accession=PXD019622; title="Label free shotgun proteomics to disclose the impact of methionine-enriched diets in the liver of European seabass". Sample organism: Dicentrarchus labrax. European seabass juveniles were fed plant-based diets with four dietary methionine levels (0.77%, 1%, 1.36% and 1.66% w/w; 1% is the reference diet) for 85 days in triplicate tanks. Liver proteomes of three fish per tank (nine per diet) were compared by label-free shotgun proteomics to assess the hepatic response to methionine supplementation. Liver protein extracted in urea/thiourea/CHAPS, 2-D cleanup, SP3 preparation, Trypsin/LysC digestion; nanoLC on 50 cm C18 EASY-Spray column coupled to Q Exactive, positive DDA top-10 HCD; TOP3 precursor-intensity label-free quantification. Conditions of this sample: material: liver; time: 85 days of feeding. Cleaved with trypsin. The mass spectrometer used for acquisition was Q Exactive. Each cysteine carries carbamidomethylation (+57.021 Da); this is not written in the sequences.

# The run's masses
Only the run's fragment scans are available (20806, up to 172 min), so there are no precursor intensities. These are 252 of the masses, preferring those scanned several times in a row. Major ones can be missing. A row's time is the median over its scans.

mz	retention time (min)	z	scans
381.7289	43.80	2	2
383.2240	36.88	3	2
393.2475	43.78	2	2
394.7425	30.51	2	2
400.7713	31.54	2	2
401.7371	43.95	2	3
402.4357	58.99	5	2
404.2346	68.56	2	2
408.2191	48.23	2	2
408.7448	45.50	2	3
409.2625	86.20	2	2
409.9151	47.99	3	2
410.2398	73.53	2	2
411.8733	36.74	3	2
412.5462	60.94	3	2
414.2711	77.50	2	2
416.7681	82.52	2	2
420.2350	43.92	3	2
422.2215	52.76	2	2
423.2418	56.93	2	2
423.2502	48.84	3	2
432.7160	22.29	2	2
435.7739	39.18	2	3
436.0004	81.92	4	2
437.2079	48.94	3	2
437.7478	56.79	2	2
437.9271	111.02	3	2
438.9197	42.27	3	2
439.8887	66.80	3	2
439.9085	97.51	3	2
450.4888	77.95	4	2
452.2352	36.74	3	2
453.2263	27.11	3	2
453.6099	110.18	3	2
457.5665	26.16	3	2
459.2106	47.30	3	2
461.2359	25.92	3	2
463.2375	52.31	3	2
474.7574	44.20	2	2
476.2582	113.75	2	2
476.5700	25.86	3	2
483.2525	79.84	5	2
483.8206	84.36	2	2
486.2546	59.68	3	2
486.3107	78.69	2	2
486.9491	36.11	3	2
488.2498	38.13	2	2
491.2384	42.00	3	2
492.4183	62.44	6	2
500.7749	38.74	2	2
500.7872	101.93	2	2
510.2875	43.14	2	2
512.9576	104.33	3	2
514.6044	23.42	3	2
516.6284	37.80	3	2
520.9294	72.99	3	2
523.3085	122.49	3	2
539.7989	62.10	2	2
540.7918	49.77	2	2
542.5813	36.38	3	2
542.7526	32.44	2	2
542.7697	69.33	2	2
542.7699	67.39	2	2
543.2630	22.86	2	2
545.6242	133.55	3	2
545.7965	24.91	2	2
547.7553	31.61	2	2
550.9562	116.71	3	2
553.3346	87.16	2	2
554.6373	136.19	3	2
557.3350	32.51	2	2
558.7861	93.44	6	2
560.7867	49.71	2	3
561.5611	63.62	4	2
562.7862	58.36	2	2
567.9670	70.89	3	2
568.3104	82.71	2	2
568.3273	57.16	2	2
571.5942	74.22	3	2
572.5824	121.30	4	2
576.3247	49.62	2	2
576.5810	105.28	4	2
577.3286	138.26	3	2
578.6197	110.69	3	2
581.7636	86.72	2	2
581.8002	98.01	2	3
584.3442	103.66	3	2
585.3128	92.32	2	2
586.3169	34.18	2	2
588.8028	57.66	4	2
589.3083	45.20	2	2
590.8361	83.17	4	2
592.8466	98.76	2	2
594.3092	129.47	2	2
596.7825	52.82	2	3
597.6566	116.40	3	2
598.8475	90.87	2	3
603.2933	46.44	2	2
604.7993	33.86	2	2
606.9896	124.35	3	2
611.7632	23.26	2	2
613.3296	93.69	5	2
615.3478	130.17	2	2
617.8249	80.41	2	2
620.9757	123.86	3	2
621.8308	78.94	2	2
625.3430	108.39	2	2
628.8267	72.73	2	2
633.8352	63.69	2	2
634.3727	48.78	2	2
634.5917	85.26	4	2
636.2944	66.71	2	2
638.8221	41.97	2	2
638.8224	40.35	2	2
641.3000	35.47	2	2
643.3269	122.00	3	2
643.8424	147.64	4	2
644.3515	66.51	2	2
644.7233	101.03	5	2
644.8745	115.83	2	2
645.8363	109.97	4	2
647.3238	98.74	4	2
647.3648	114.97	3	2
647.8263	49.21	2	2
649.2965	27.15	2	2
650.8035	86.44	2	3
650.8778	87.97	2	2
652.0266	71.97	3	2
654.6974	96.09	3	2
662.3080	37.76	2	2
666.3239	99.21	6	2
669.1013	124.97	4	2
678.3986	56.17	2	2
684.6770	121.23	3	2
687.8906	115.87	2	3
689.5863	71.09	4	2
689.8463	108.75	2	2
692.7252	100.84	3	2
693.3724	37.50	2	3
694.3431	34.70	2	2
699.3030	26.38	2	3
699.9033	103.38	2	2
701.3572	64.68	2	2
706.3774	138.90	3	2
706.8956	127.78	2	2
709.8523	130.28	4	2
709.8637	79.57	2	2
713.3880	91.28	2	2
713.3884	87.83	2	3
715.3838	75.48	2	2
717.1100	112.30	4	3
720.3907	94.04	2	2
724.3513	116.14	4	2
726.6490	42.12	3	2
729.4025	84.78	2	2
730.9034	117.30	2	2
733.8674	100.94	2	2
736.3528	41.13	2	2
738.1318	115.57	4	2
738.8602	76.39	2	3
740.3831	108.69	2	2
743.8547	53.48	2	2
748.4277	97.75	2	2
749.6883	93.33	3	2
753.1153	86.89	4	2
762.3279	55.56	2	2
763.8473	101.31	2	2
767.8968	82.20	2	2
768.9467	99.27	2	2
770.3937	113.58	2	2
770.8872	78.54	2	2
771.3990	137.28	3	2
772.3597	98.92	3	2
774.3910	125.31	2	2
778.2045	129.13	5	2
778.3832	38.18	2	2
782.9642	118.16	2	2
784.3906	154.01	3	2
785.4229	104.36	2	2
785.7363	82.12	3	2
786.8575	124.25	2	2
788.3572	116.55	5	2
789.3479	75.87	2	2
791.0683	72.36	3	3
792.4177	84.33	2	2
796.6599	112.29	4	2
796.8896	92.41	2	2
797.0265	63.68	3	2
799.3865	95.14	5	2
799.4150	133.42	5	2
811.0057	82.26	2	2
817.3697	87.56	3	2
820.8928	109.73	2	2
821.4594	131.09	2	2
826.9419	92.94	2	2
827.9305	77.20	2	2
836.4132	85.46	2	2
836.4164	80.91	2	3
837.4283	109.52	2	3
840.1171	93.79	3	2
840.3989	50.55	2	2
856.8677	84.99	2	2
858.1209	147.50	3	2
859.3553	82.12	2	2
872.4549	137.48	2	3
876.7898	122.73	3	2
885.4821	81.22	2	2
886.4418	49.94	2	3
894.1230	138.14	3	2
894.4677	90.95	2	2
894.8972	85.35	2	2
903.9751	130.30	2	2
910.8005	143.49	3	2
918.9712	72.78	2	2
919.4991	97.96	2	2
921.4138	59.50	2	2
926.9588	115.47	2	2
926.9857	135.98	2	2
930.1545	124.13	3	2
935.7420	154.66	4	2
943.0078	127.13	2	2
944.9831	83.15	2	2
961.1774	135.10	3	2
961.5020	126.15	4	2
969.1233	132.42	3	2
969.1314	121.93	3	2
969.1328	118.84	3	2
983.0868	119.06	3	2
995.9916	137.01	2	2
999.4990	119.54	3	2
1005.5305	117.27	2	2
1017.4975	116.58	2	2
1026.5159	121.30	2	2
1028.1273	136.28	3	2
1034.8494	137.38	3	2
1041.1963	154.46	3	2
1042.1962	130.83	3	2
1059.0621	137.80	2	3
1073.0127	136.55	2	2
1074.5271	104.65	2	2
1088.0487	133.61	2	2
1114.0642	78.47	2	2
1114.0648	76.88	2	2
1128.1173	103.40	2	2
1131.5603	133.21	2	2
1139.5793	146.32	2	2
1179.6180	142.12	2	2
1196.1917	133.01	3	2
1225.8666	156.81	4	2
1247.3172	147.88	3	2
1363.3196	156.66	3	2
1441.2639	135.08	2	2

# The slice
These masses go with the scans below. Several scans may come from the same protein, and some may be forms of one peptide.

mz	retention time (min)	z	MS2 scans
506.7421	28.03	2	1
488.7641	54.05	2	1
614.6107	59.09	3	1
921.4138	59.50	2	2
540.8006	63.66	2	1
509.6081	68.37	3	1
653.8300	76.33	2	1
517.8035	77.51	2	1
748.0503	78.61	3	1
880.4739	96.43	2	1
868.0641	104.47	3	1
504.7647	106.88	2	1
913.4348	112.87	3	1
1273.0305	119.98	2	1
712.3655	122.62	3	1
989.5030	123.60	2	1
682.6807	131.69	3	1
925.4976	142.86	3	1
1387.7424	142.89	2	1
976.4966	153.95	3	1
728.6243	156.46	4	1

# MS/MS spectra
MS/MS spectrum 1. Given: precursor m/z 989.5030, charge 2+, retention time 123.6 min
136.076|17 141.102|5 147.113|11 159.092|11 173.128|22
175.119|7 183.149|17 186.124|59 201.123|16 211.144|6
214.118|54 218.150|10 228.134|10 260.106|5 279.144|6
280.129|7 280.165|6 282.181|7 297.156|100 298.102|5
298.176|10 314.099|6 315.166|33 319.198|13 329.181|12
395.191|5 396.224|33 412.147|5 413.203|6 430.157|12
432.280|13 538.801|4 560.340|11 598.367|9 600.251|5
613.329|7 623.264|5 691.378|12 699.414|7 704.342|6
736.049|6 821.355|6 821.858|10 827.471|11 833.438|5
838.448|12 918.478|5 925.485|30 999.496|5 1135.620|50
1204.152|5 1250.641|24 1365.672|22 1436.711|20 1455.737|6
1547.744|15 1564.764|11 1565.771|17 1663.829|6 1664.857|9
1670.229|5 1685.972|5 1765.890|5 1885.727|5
What each peak is: y1 = 147.113, int PI-CO = 183.149, a2 = 186.124, y2-NH3 = 201.123, int PI = 211.144, b2 = 214.118, y2 = 218.150, int VQ = 228.134, int MQ = 260.106, int PIS-H2O = 280.165, b3-H2O = 297.156, int PIS = 298.176, b3 = 315.166, y3 = 319.198, int TVQ = 329.181, b4-H2O = 396.224, int DPIS = 413.203, int QADD = 430.157, y4 = 432.280, y5 = 560.340, b6 = 613.329, y6 = 691.378, int PISFMQ = 704.342, y7 = 838.448, y8 = 925.485, y10 = 1135.620, y11 = 1250.641, y12 = 1365.672, y13 = 1436.711, y14-NH3 = 1547.744, y14 = 1564.764, y14 iso1 = 1565.771, y15 = 1663.829
Best match: NVTVQADDPISFMQLTAK [0.99]

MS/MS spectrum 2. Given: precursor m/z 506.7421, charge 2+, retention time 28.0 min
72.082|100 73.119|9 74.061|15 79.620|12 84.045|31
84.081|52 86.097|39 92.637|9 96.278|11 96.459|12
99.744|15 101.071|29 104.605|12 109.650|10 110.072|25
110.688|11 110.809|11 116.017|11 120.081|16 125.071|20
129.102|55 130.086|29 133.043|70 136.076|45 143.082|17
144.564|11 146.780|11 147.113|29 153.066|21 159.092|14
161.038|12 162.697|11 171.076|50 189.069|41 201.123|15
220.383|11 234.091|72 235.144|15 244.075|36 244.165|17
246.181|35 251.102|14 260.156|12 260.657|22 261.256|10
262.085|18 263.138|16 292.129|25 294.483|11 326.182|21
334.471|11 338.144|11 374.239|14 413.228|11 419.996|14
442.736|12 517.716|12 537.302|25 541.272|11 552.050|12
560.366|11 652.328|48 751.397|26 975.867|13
What each peak is: V immonium = 72.082, T immonium = 74.061, Q-NH3 immonium = 84.045, K-NH3 immonium = 84.081, Q immonium = 101.071, y1-H2O = 129.102, y1-NH3 = 130.086, a1 = 133.043, Y immonium = 136.076, y1 = 147.113, a2 = 234.091, b2-H2O = 244.075, y2 = 246.181, b2 = 262.085, y3 = 374.239, y4 = 537.302, y5 = 652.328, y6 = 751.397
Best match: CTVDYQVK [0.99]

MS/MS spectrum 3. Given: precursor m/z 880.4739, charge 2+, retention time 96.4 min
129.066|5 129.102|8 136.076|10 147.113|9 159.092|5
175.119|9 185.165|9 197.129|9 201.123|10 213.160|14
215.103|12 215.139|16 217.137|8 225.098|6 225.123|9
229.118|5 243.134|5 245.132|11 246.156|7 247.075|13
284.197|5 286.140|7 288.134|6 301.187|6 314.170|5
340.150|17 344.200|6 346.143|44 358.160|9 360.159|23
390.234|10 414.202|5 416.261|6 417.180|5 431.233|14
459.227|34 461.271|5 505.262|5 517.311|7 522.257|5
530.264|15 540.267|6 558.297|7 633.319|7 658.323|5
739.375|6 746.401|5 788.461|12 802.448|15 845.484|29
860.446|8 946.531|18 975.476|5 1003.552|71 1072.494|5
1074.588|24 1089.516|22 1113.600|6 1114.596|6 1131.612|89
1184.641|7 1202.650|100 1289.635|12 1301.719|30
What each peak is: int AG = 129.066, y1 = 175.119, int LV-CO = 185.165, int TI-H2O = 197.129, int LV = 213.160, b2 = 215.103, int TI = 215.139, int ML-CO = 217.137, int ML = 245.132, y2 = 246.156, int DM = 247.075, int LVA = 284.197, int MLV = 344.200, b3 = 346.143, int DML = 360.159, y4 = 416.261, a4 = 431.233, b4 = 459.227, y5 = 517.311, b5 = 558.297, b8-H2O = 739.375, y8 = 788.461, y9 = 845.484, y10 = 946.531, y11 = 1003.552, y12 = 1074.588, y13-H2O = 1113.600, y13-H2O iso1 = 1114.596, y13 = 1131.612, y14-H2O = 1184.641, y14 = 1202.650, y15 = 1301.719
Best match: VDMLVAGAGTGGTITGIAR [0.99]

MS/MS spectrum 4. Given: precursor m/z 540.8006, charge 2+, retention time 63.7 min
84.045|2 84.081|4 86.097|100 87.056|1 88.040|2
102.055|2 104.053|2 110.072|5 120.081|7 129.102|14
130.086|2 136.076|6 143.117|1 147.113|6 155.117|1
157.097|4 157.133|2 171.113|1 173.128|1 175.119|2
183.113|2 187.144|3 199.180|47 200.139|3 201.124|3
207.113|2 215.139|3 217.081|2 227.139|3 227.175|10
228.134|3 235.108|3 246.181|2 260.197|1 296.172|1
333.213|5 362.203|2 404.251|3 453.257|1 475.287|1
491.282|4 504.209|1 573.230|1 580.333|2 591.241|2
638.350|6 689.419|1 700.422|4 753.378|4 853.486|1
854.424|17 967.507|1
What each peak is: K-NH3 immonium = 84.081, L/I immonium = 86.097, D immonium = 88.040, F immonium = 120.081, y1-H2O = 129.102, y1-NH3 = 130.086, y1 = 147.113, int IT-CO = 187.144, a2 = 199.180, int FS-CO = 207.113, int IT = 215.139, int TD = 217.081, b2 = 227.175, int FS = 235.108, y2 = 246.181, y3 = 333.213, y4 = 404.251, y5 = 491.282, y6 = 638.350, y7 = 753.378, y8 = 854.424, y9 = 967.507
Best match: IITDFSASVK [0.99]

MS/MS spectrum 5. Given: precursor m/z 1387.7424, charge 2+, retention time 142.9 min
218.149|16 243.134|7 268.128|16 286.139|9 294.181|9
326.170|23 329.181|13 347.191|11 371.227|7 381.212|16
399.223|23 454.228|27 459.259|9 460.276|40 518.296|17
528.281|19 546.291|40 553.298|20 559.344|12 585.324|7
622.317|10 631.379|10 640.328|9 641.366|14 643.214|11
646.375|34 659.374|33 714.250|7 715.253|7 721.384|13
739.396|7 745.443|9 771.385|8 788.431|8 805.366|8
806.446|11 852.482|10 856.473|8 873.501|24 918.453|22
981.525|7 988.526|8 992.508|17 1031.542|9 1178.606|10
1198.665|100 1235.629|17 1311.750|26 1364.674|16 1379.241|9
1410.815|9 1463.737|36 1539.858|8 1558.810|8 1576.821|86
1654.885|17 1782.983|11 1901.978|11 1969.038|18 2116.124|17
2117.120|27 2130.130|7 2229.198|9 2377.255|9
What each peak is: y2 = 218.149, int LE = 243.134, b3-H2O = 268.128, b3 = 286.139, int PLD = 326.170, y3-H2O = 329.181, y3 = 347.191, a4 = 371.227, b4-H2O = 381.212, b4 = 399.223, int PLDQ = 454.228, int PTLF = 459.259, y4 = 460.276, a5 = 518.296, b5-H2O = 528.281, b5 = 546.291, int PLDQV = 553.298, y5 = 559.344, a6 = 631.379, int PLDQVS = 640.328, b6-H2O = 641.366, y6 = 646.375, b6 = 659.374, y7 = 745.443, b7-H2O = 788.431, b7 = 806.446, y8-NH3 = 856.473, y8 = 873.501, y9 = 988.526, b9 = 992.508, y11 = 1198.665, b11 = 1235.629, y12 = 1311.750, b12 = 1364.674, precursor-NH3++ = 1379.241, y13 = 1410.815, b13 = 1463.737, y14 = 1539.858, b14-H2O = 1558.810, b14 = 1576.821, y15 = 1654.885, y16 = 1782.983, b17 = 1901.978, y18 = 1969.038, y19 = 2116.124, y19 iso1 = 2117.120, y20 = 2229.198
Best match: SPTLFIFGEKDEVIPLDQVSVLEAK [0.99]

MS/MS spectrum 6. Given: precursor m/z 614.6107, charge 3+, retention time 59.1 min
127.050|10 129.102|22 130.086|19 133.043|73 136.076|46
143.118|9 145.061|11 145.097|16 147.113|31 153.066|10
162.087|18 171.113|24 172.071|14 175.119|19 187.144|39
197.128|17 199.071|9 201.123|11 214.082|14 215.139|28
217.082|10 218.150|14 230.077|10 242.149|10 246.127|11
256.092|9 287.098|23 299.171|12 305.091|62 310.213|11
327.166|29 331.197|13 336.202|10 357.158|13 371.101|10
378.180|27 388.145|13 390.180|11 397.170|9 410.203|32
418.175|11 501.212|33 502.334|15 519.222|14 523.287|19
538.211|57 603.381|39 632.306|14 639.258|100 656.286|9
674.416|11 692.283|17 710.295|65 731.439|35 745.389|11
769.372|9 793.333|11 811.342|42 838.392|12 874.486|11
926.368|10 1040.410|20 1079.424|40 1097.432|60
What each peak is: b2-H2O = 127.050, y1-H2O = 129.102, y1-NH3 = 130.086, C(cam) immonium = 133.043, int IG-CO = 143.118, b2 = 145.061, y1 = 147.113, int IG = 171.113, int GGG = 172.071, int IT-CO = 187.144, int IT-H2O = 197.128, int DT-H2O = 199.071, y2-NH3 = 201.123, int IT = 215.139, int DT = 217.082, y2 = 218.150, int GGD = 230.077, int GGGD = 287.098, b3 = 305.091, y3 = 378.180, a4 = 390.180, y7-H2O++ = 397.170, b4 = 418.175, b5-H2O = 501.212, b5 = 519.222, y4 = 538.211, b6 = 632.306, y5 = 639.258, y6-H2O = 692.283, y6 = 710.295, b7 = 745.389, y15++ = 769.372, y7-H2O = 793.333, y7 = 811.342, y8 = 926.368, y10 = 1040.410, y11-H2O = 1079.424, y11 = 1097.432
Best match: SGCITIIGGGDTATCCAK [0.99]

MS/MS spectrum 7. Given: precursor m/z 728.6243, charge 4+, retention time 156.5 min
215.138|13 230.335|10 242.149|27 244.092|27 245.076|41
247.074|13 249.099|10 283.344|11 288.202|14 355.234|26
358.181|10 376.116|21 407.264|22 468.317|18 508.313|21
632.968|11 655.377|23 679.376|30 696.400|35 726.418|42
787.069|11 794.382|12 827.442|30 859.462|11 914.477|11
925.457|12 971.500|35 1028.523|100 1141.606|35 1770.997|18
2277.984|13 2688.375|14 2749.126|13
What each peak is: b2 = 242.149, int DQ = 244.092, int DE = 245.076, b3 = 355.234, int DEM = 376.116, y3 = 407.264, b4 = 468.317, y4 = 508.313, y5 = 655.377, b6-NH3 = 679.376, b6 = 696.400, y6 = 726.418, b7 = 827.442, y8 = 914.477, y9 = 971.500, y10 = 1028.523, y11 = 1141.606
Best match: IQLINNMLDQVDEMIIGGGMAFTFLK [0.99]

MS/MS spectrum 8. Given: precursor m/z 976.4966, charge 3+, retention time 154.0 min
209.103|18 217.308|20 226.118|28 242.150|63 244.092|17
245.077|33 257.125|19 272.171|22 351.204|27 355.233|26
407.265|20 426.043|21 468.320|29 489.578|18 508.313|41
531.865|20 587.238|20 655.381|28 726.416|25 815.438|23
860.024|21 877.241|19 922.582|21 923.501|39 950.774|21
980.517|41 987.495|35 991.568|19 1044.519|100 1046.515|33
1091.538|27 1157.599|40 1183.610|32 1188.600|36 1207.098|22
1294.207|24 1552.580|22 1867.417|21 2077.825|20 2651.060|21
Against scan 7, the neutral mass is about 16.00 Da heavier. Shared peaks include that scan's b2, b3, b4, y3, y4, y5 and y6. Moved by the same mass: scan 7's y9 to 987.495, y10 to 1044.519, y11 to 1157.599.
What each peak is: b2 = 242.150, int DQ = 244.092, int DE = 245.077, b3 = 355.233, y3 = 407.265, b4 = 468.320, y4 = 508.313, y5 = 655.381, y6 = 726.416, b8-NH3 = 923.501, y10-CH4SO = 980.517, y9 = 987.495, y10 = 1044.519, y11 = 1157.599, b10 = 1183.610
Best match: IQLINNMLDQVDEMIIGGGM(ox)AFTFLK [0.90]

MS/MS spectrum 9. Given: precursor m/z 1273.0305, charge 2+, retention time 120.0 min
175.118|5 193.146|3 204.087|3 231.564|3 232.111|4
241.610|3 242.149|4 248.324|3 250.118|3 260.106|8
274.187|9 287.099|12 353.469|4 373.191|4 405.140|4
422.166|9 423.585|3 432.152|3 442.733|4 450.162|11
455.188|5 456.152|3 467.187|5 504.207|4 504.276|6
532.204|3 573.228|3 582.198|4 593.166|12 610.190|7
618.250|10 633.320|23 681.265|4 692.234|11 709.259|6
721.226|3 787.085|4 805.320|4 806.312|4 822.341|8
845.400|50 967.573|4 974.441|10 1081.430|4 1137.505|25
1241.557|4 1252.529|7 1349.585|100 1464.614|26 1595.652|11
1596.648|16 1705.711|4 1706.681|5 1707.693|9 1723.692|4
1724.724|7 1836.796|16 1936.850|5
What each peak is: -
Best match: no peptide assigned

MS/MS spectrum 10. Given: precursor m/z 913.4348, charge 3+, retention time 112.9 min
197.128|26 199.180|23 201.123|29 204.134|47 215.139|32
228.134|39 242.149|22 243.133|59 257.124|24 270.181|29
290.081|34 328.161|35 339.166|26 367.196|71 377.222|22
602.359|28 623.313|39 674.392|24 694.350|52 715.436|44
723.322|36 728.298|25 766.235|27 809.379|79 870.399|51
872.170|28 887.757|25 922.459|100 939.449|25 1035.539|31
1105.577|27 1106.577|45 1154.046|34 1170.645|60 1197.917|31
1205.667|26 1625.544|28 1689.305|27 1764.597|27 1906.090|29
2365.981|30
What each peak is: int IS = 201.123, y2 = 204.134, a2 = 215.139, int GAV = 228.134, int AVA = 242.149, b2 = 243.133, int GAQ = 257.124, int CE = 290.081, int AGAQ = 328.161, y7-NH3++ = 339.166, y3 = 367.196, y6 = 623.313, y7 = 694.350, y8 = 809.379, y9 = 922.459, y10 = 1035.539, y11 = 1106.577, y12 = 1205.667
Best match: LEISSAEQNGSCEGAVAILDAGAQYGK [0.90]

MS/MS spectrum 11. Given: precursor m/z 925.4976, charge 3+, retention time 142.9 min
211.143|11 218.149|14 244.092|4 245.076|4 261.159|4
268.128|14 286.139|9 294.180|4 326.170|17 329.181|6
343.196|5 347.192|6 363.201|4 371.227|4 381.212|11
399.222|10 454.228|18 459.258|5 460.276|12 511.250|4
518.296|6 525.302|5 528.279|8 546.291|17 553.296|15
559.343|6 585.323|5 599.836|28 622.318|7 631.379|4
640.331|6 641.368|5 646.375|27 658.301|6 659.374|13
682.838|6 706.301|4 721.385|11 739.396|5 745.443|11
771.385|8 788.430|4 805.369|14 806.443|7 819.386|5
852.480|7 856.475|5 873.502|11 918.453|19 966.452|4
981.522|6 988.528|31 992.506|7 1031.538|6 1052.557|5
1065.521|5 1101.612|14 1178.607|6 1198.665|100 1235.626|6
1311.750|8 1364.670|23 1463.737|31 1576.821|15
Same neutral mass as scan 5, at another charge and at about the same time. Shared peaks include that scan's y4, y5, y6, y7, y8, y9, y11 and y12.
What each peak is: int IP = 211.143, y2 = 218.149, int DQ = 244.092, int DE = 245.076, int LF = 261.159, b3-H2O = 268.128, b3 = 286.139, int PLD = 326.170, y3-H2O = 329.181, y3 = 347.192, a4 = 371.227, b4-H2O = 381.212, b4 = 399.222, int PLDQ = 454.228, int PTLF = 459.258, y4 = 460.276, a5 = 518.296, b5-H2O = 528.279, b5 = 546.291, int PLDQV = 553.296, y5 = 559.343, y11++ = 599.836, a6 = 631.379, int PLDQVS = 640.331, b6-H2O = 641.368, y6 = 646.375, b6 = 659.374, b12++ = 682.838, y7 = 745.443, b7-H2O = 788.430, b7 = 806.443, y8-NH3 = 856.475, y8 = 873.502, y9 = 988.528, b9 = 992.506, y10 = 1101.612, y11 = 1198.665, b11 = 1235.626, y12 = 1311.750, b12 = 1364.670, b13 = 1463.737, b14 = 1576.821
Best match: SPTLFIFGEKDEVIPLDQVSVLEAK [0.99]

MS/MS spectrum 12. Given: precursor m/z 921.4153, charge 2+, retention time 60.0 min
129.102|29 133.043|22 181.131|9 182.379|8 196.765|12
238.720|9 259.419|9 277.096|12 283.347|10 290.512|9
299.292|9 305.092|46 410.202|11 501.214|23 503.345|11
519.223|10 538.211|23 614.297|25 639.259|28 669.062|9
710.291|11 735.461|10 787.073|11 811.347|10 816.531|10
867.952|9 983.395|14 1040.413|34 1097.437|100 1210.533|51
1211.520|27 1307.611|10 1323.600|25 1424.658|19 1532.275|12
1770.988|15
Same neutral mass as scan 6, at another charge. Shared peaks include that scan's b3, b5, y4, y5, y6, y7, y10 and y11.
What each peak is: y1-H2O = 129.102, C(cam) immonium = 133.043, a3 = 277.096, b3 = 305.092, b5-H2O = 501.214, b5 = 519.223, y4 = 538.211, b6-H2O = 614.297, y5 = 639.259, y6 = 710.291, y7 = 811.347, y9 = 983.395, y10 = 1040.413, y11 = 1097.437, y13 = 1323.600, y14 = 1424.658
Best match: SGCITIIGGGDTATCCAK [0.99]

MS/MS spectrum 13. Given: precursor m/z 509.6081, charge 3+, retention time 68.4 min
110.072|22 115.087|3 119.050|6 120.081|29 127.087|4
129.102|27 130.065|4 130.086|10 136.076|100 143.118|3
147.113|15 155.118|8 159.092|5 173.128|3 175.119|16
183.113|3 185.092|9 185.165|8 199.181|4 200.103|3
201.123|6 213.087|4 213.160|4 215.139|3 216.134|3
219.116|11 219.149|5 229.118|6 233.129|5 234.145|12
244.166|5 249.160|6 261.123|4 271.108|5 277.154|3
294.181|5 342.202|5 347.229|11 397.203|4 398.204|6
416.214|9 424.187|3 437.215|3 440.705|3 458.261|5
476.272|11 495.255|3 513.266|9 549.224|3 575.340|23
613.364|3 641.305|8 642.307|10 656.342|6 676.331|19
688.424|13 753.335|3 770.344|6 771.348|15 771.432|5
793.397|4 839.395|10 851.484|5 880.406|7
What each peak is: y1-H2O = 129.102, y1-NH3 = 130.086, Y immonium = 136.076, y1 = 147.113, int LS-CO = 173.128, b2-NH3 = 183.113, int SP = 185.092, int IV-CO = 185.165, int LS = 201.123, int IV = 213.160, y2-H2O = 216.134, int VE = 229.118, int PY-CO = 233.129, y2 = 234.145, int YI-CO = 249.160, int PY = 261.123, int YI = 277.154, int IVE = 342.202, y3 = 347.229, b4-H2O = 398.204, b4 = 416.214, int PYY = 424.187, y4-H2O = 458.261, y4 = 476.272, b5-H2O = 495.255, b5 = 513.266, y5 = 575.340, b6 = 676.331, y6 = 688.424, b7 = 839.395, y7 = 851.484
Best match: KAESPYYIVELSK [0.99]

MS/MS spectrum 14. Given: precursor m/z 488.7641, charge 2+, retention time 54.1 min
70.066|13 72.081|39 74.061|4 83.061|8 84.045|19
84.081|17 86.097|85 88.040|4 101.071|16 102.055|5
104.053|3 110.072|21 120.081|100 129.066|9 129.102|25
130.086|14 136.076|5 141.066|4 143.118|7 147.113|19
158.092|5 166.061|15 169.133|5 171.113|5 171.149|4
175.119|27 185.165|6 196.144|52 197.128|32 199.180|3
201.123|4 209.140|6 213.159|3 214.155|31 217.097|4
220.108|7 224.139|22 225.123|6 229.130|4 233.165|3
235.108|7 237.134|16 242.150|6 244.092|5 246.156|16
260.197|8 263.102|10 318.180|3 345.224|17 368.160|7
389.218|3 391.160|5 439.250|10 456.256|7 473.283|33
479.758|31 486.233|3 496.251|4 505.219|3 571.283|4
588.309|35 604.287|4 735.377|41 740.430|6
What each peak is: V immonium = 72.081, Q-NH3 immonium = 84.045, L/I immonium = 86.097, D immonium = 88.040, a1 = 101.071, F immonium = 120.081, int VA-CO = 143.118, y1-NH3 = 158.092, int VA = 171.113, y1 = 175.119, a2 = 214.155, b2-H2O = 224.139, b2-NH3 = 225.123, y2-NH3 = 229.130, int FD-CO = 235.108, b2 = 242.150, int DQ = 244.092, y2 = 246.156, int FD = 263.102, y3 = 345.224, b3 = 389.218, int FDQ = 391.160, y4-NH3 = 456.256, y4 = 473.283, precursor-H2O++ = 479.758, b4-H2O = 486.233, y5-NH3 = 571.283, y5 = 588.309, y6 = 735.377
Best match: QLFDQVAR [0.99]

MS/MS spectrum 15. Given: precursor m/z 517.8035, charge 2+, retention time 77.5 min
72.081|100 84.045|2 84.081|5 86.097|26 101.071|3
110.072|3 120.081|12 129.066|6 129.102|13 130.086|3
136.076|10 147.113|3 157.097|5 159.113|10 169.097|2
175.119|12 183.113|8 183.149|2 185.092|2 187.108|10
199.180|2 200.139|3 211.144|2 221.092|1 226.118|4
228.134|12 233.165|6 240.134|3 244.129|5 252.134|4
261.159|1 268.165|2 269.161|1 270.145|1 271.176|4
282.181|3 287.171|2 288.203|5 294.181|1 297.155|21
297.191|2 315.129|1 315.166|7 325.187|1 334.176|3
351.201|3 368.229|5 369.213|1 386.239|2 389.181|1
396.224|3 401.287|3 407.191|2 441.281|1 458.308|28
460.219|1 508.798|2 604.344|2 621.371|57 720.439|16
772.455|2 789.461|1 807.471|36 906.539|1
What each peak is: V immonium = 72.081, L/I immonium = 86.097, a2 = 101.071, b2 = 129.066, int GV-CO = 129.102, Y immonium = 136.076, int GV = 157.097, int VS-CO = 159.113, int VS-H2O = 169.097, y1 = 175.119, int VS = 187.108, a3 = 200.139, int YG = 221.092, int GVS-H2O = 226.118, b3 = 228.134, int GVS = 244.129, y2-NH3 = 271.176, a4 = 287.171, y2 = 288.203, b4-H2O = 297.155, b4 = 315.166, int YGI = 334.176, b5-H2O = 396.224, y3 = 401.287, int SVYG = 407.191, y4-NH3 = 441.281, y4 = 458.308, precursor-H2O++ = 508.798, y5-NH3 = 604.344, y5 = 621.371, y6 = 720.439, y7-H2O = 789.461, y7 = 807.471, y8 = 906.539
Best match: AGVSVYGIIR [0.99]

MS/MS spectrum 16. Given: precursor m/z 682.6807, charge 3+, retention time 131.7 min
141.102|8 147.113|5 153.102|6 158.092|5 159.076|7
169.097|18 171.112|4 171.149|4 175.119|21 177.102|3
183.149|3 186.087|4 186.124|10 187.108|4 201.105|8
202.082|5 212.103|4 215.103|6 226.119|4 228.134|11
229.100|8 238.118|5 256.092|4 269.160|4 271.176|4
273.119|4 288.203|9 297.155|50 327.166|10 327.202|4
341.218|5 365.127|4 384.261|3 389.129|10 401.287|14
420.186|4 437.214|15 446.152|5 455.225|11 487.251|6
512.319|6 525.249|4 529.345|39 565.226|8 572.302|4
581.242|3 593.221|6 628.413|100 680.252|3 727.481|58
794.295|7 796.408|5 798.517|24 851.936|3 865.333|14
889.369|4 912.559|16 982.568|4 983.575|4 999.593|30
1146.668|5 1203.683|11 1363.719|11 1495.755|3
What each peak is: int PA-CO = 141.102, y1-NH3 = 158.092, b2 = 159.076, int PA = 169.097, int AV = 171.112, y1 = 175.119, int NA = 186.087, int PM-CO = 201.105, int SN = 202.082, int QP = 226.119, a3 = 228.134, int PM = 229.100, b3-H2O = 238.118, y2-NH3 = 271.176, int SNA = 273.119, y2 = 288.203, int PAQ = 297.155, b4 = 327.166, int VVQ = 327.202, int VQI = 341.218, int CGF = 365.127, y3-NH3 = 384.261, int PMC = 389.129, y3 = 401.287, int FSNA = 420.186, b5-H2O = 437.214, int PMCG = 446.152, b5 = 455.225, y4-NH3 = 512.319, int PAQPM = 525.249, y4 = 529.345, int PMCGF = 593.221, y5 = 628.413, int PMCGFS = 680.252, y6 = 727.481, y14++ = 796.408, y7 = 798.517, y8 = 912.559, y9-NH3 = 982.568, y9-NH3 iso1 = 983.575, y9 = 999.593, y10 = 1146.668, y11 = 1203.683, y12 = 1363.719
Best match: GTPAQPMCGFSNAVVQILR [0.99]

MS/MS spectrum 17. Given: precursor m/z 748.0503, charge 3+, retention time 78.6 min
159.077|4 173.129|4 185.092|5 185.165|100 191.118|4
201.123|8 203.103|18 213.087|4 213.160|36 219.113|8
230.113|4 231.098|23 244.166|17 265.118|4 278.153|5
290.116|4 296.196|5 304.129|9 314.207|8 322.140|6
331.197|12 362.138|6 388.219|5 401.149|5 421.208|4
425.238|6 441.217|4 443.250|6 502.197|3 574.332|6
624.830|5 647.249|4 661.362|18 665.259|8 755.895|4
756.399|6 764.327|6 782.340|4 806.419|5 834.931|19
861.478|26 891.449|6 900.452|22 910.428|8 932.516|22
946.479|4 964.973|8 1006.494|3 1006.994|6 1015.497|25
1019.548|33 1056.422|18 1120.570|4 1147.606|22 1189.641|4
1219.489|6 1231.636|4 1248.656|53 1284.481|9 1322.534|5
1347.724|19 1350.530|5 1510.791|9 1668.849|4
What each peak is: int GT = 159.077, int VT-CO = 173.129, int PS = 185.092, a2 = 185.165, int VT = 201.123, int TE-CO = 203.103, int TE-H2O = 213.087, b2 = 213.160, int TQ = 230.113, int TE = 231.098, int TY = 265.118, int MGT = 290.116, b3-H2O = 296.196, int GTY-H2O = 304.129, b3 = 314.207, int GTY = 322.140, y3 = 331.197, int TEM = 362.138, int GTYV = 421.208, b4-H2O = 425.238, b4 = 443.250, y5 = 574.332, y12++ = 624.830, y6 = 661.362, y14++ = 755.895, y14++ iso1 = 756.399, y15++ = 806.419, y16++ = 834.931, y8 = 861.478, y17-H2O++ = 891.449, y17++ = 900.452, y9 = 932.516, y18++ = 964.973, y19-H2O++ = 1006.494, y19-H2O++ iso1 = 1006.994, y19++ = 1015.497, y10 = 1019.548, y11 = 1147.606, y12-NH3 = 1231.636, y12 = 1248.656, y13 = 1347.724, y14 = 1510.791, y16 = 1668.849
Best match: LVTEMGTYVTQSALSSSRPSK [0.99]

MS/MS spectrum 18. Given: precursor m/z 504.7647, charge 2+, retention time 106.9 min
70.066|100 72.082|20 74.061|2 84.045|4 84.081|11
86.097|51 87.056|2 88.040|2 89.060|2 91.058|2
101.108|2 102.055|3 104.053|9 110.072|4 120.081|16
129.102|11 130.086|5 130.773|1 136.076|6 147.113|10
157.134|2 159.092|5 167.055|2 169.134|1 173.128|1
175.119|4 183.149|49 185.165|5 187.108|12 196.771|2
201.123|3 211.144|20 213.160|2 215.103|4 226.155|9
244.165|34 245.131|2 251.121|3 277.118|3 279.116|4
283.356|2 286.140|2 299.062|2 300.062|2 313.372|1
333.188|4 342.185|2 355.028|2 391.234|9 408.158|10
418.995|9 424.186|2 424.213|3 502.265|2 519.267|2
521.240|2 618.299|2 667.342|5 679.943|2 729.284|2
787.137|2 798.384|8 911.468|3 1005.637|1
What each peak is: P immonium = 70.066, E-H2O immonium = 84.045, K-NH3 immonium = 84.081, L/I immonium = 86.097, K immonium = 101.108, E immonium = 102.055, M immonium = 104.053, F immonium = 120.081, y1-H2O = 129.102, y1-NH3 = 130.086, y1 = 147.113, a2 = 183.149, b2 = 211.144, y2-H2O = 226.155, y2 = 244.165, int LM = 245.131, int MF-CO = 251.121, int FE = 277.118, int MF = 279.116, b3 = 342.185, y3 = 391.234, int MFE = 408.158, int FEF = 424.186, y4-H2O = 502.265, int LMFE = 521.240, b5 = 618.299, y5 = 667.342, y6 = 798.384, y7 = 911.468
Best match: PLMFEFPK [0.99]

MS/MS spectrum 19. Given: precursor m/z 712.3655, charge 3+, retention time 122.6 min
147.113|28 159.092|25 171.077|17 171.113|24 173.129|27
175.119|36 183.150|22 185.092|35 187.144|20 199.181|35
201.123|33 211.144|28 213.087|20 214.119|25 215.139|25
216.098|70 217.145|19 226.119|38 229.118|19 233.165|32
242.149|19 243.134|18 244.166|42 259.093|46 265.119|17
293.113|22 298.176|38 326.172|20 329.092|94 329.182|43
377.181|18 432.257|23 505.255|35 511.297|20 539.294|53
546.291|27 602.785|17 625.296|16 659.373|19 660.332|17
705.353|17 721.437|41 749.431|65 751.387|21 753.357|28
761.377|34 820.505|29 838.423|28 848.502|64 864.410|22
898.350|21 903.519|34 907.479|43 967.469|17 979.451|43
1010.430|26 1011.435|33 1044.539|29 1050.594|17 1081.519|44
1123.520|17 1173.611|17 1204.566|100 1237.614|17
What each peak is: y1 = 175.119, b2 = 216.098, b3 = 329.182, y10++ = 602.785, y5 = 660.332, y6 = 761.377, y8 = 979.451, y10 = 1204.566
Best match: TNLIVNYLPQSMTQDELR [0.90]

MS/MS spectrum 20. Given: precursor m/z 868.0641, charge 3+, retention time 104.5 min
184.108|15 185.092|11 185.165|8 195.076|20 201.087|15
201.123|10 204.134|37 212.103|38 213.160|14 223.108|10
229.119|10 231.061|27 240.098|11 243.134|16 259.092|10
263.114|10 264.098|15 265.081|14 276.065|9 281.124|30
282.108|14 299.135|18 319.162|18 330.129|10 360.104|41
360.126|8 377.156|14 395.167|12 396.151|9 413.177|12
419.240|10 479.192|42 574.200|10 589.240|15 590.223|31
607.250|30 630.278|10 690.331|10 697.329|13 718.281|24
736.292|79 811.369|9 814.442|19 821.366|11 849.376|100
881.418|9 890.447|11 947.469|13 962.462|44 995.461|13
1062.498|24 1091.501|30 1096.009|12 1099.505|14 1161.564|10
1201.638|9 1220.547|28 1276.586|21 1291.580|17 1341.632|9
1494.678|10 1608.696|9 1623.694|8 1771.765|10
What each peak is: a2 = 184.108, int PS = 185.092, b2-NH3 = 195.076, int AE = 201.087, y2 = 204.134, b2 = 212.103, y4++ = 240.098, int EI = 243.134, int EE = 259.092, int CD = 276.065, b3-H2O = 281.124, b3-NH3 = 282.108, b3 = 299.135, y3 = 319.162, int AEE = 330.129, b4-H2O = 395.167, b4-NH3 = 396.151, b4 = 413.177, int PLAH = 419.240, y4 = 479.192, y5-H2O = 589.240, y5-NH3 = 590.223, y5 = 607.250, int PLAHYD = 697.329, y6-H2O = 718.281, y6 = 736.292, y7 = 849.376, y8 = 962.462, b19++ = 1062.498, y9 = 1091.501, y10 = 1220.547, y11 = 1291.580, y14 = 1608.696, b15-NH3 = 1623.694, y15 = 1771.765
Best match: NPSNPLAHYDTTAEEILEQCDGK [0.99]

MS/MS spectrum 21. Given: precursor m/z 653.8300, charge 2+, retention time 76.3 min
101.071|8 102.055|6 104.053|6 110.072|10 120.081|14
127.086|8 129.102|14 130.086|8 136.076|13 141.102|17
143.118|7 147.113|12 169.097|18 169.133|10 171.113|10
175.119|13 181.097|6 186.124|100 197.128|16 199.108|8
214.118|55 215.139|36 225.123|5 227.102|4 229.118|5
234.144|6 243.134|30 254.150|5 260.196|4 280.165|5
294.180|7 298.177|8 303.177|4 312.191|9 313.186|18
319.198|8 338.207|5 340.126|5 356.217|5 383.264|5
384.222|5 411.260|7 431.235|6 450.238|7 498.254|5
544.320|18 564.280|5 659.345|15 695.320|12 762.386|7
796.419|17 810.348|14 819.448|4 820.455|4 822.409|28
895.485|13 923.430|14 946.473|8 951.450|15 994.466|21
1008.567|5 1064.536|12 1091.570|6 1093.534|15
What each peak is: M immonium = 104.053, y1-H2O = 129.102, y1-NH3 = 130.086, y1 = 147.113, a2 = 186.124, b2 = 214.118, b3 = 313.186, y3 = 319.198, int VVAL = 383.264, b4 = 384.222, y4 = 450.238, y5 = 564.280, y6 = 695.320, y7 = 810.348, y8 = 923.430, y9 = 994.466, y10 = 1093.534
Best match: NVVALDMNMATK [0.99]

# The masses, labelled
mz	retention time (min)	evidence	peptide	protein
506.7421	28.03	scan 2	CTVDYQVK	Carboxymethylenebutenolidase homolog (A0A8C4I0F4)
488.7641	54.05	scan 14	QLFDQVAR	ezra
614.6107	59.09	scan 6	SGCITIIGGGDTATCCAK	pgk1
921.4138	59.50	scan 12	SGCITIIGGGDTATCCAK	pgk1
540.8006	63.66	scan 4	IITDFSASVK	gmps
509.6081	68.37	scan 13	KAESPYYIVELSK	gaa2
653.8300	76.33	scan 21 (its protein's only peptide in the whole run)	NVVALDMNMATK	ldlra (rests on one peptide)
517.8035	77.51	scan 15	AGVSVYGIIR	Carboxymethylenebutenolidase homolog (A0A8C4I0F4)
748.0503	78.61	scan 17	LVTEMGTYVTQSALSSSRPSK	copb1
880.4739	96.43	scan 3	VDMLVAGAGTGGTITGIAR	Cystathionine beta-synthase (A0A8C4F3S7)
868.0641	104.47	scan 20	NPSNPLAHYDTTAEEILEQCDGK	Cystathionine beta-synthase (A0A8C4F3S7)
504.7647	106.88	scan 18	PLMFEFPK	gaa2
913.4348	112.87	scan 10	LEISSAEQNGSCEGAVAILDAGAQYGK	gmps
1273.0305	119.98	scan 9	not assigned	-
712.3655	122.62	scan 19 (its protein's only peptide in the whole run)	TNLIVNYLPQSMTQDELR	ELAV-like protein (A0A8P4KS32) (rests on one peptide)
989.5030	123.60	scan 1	NVTVQADDPISFMQLTAK	copb1
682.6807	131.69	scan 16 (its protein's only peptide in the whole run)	GTPAQPMCGFSNAVVQILR	glrx5 (rests on one peptide)
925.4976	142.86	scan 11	SPTLFIFGEKDEVIPLDQVSVLEAK	Carboxymethylenebutenolidase homolog (A0A8C4I0F4)
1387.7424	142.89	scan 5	SPTLFIFGEKDEVIPLDQVSVLEAK	Carboxymethylenebutenolidase homolog (A0A8C4I0F4)
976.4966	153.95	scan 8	IQLINNMLDQVDEMIIGGGM(ox)AFTFLK	pgk1
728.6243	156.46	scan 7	IQLINNMLDQVDEMIIGGGMAFTFLK	pgk1

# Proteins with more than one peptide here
- Scans 1 and 17: 2 peptides of Coatomer subunit beta (copb1, A0A8C4H7M8). These scans cover residues 514-534 and 662-679 of its 953 residues.
- Scans 2, 5, 11 and 15: 3 peptides of Carboxymethylenebutenolidase homolog (A0A8C4I0F4). These scans cover residues 150-159, 169-193 and 198-205 of its 299 residues.
- Scans 3 and 20: 2 peptides of Cystathionine beta-synthase (LOC127378551, A0A8C4F3S7). These scans cover residues 254-295 of its 596 residues.
- Scans 4 and 10: 2 peptides of GMP synthase [glutamine-hydrolyzing] (gmps, A0A8P4JWJ9). These scans cover residues 10-36 and 465-474 of its 690 residues.
- Scans 6, 7, 8 and 12: 2 peptides of Phosphoglycerate kinase (pgk1, A0A8C4IFY6). These scans cover residues 222-247 and 366-383 of its 418 residues.
- Scans 13 and 18: 2 peptides of Alpha glucosidase 2 (gaa2, A0A8C4NY26). These scans cover residues 238-250 and 761-768 of its 970 residues.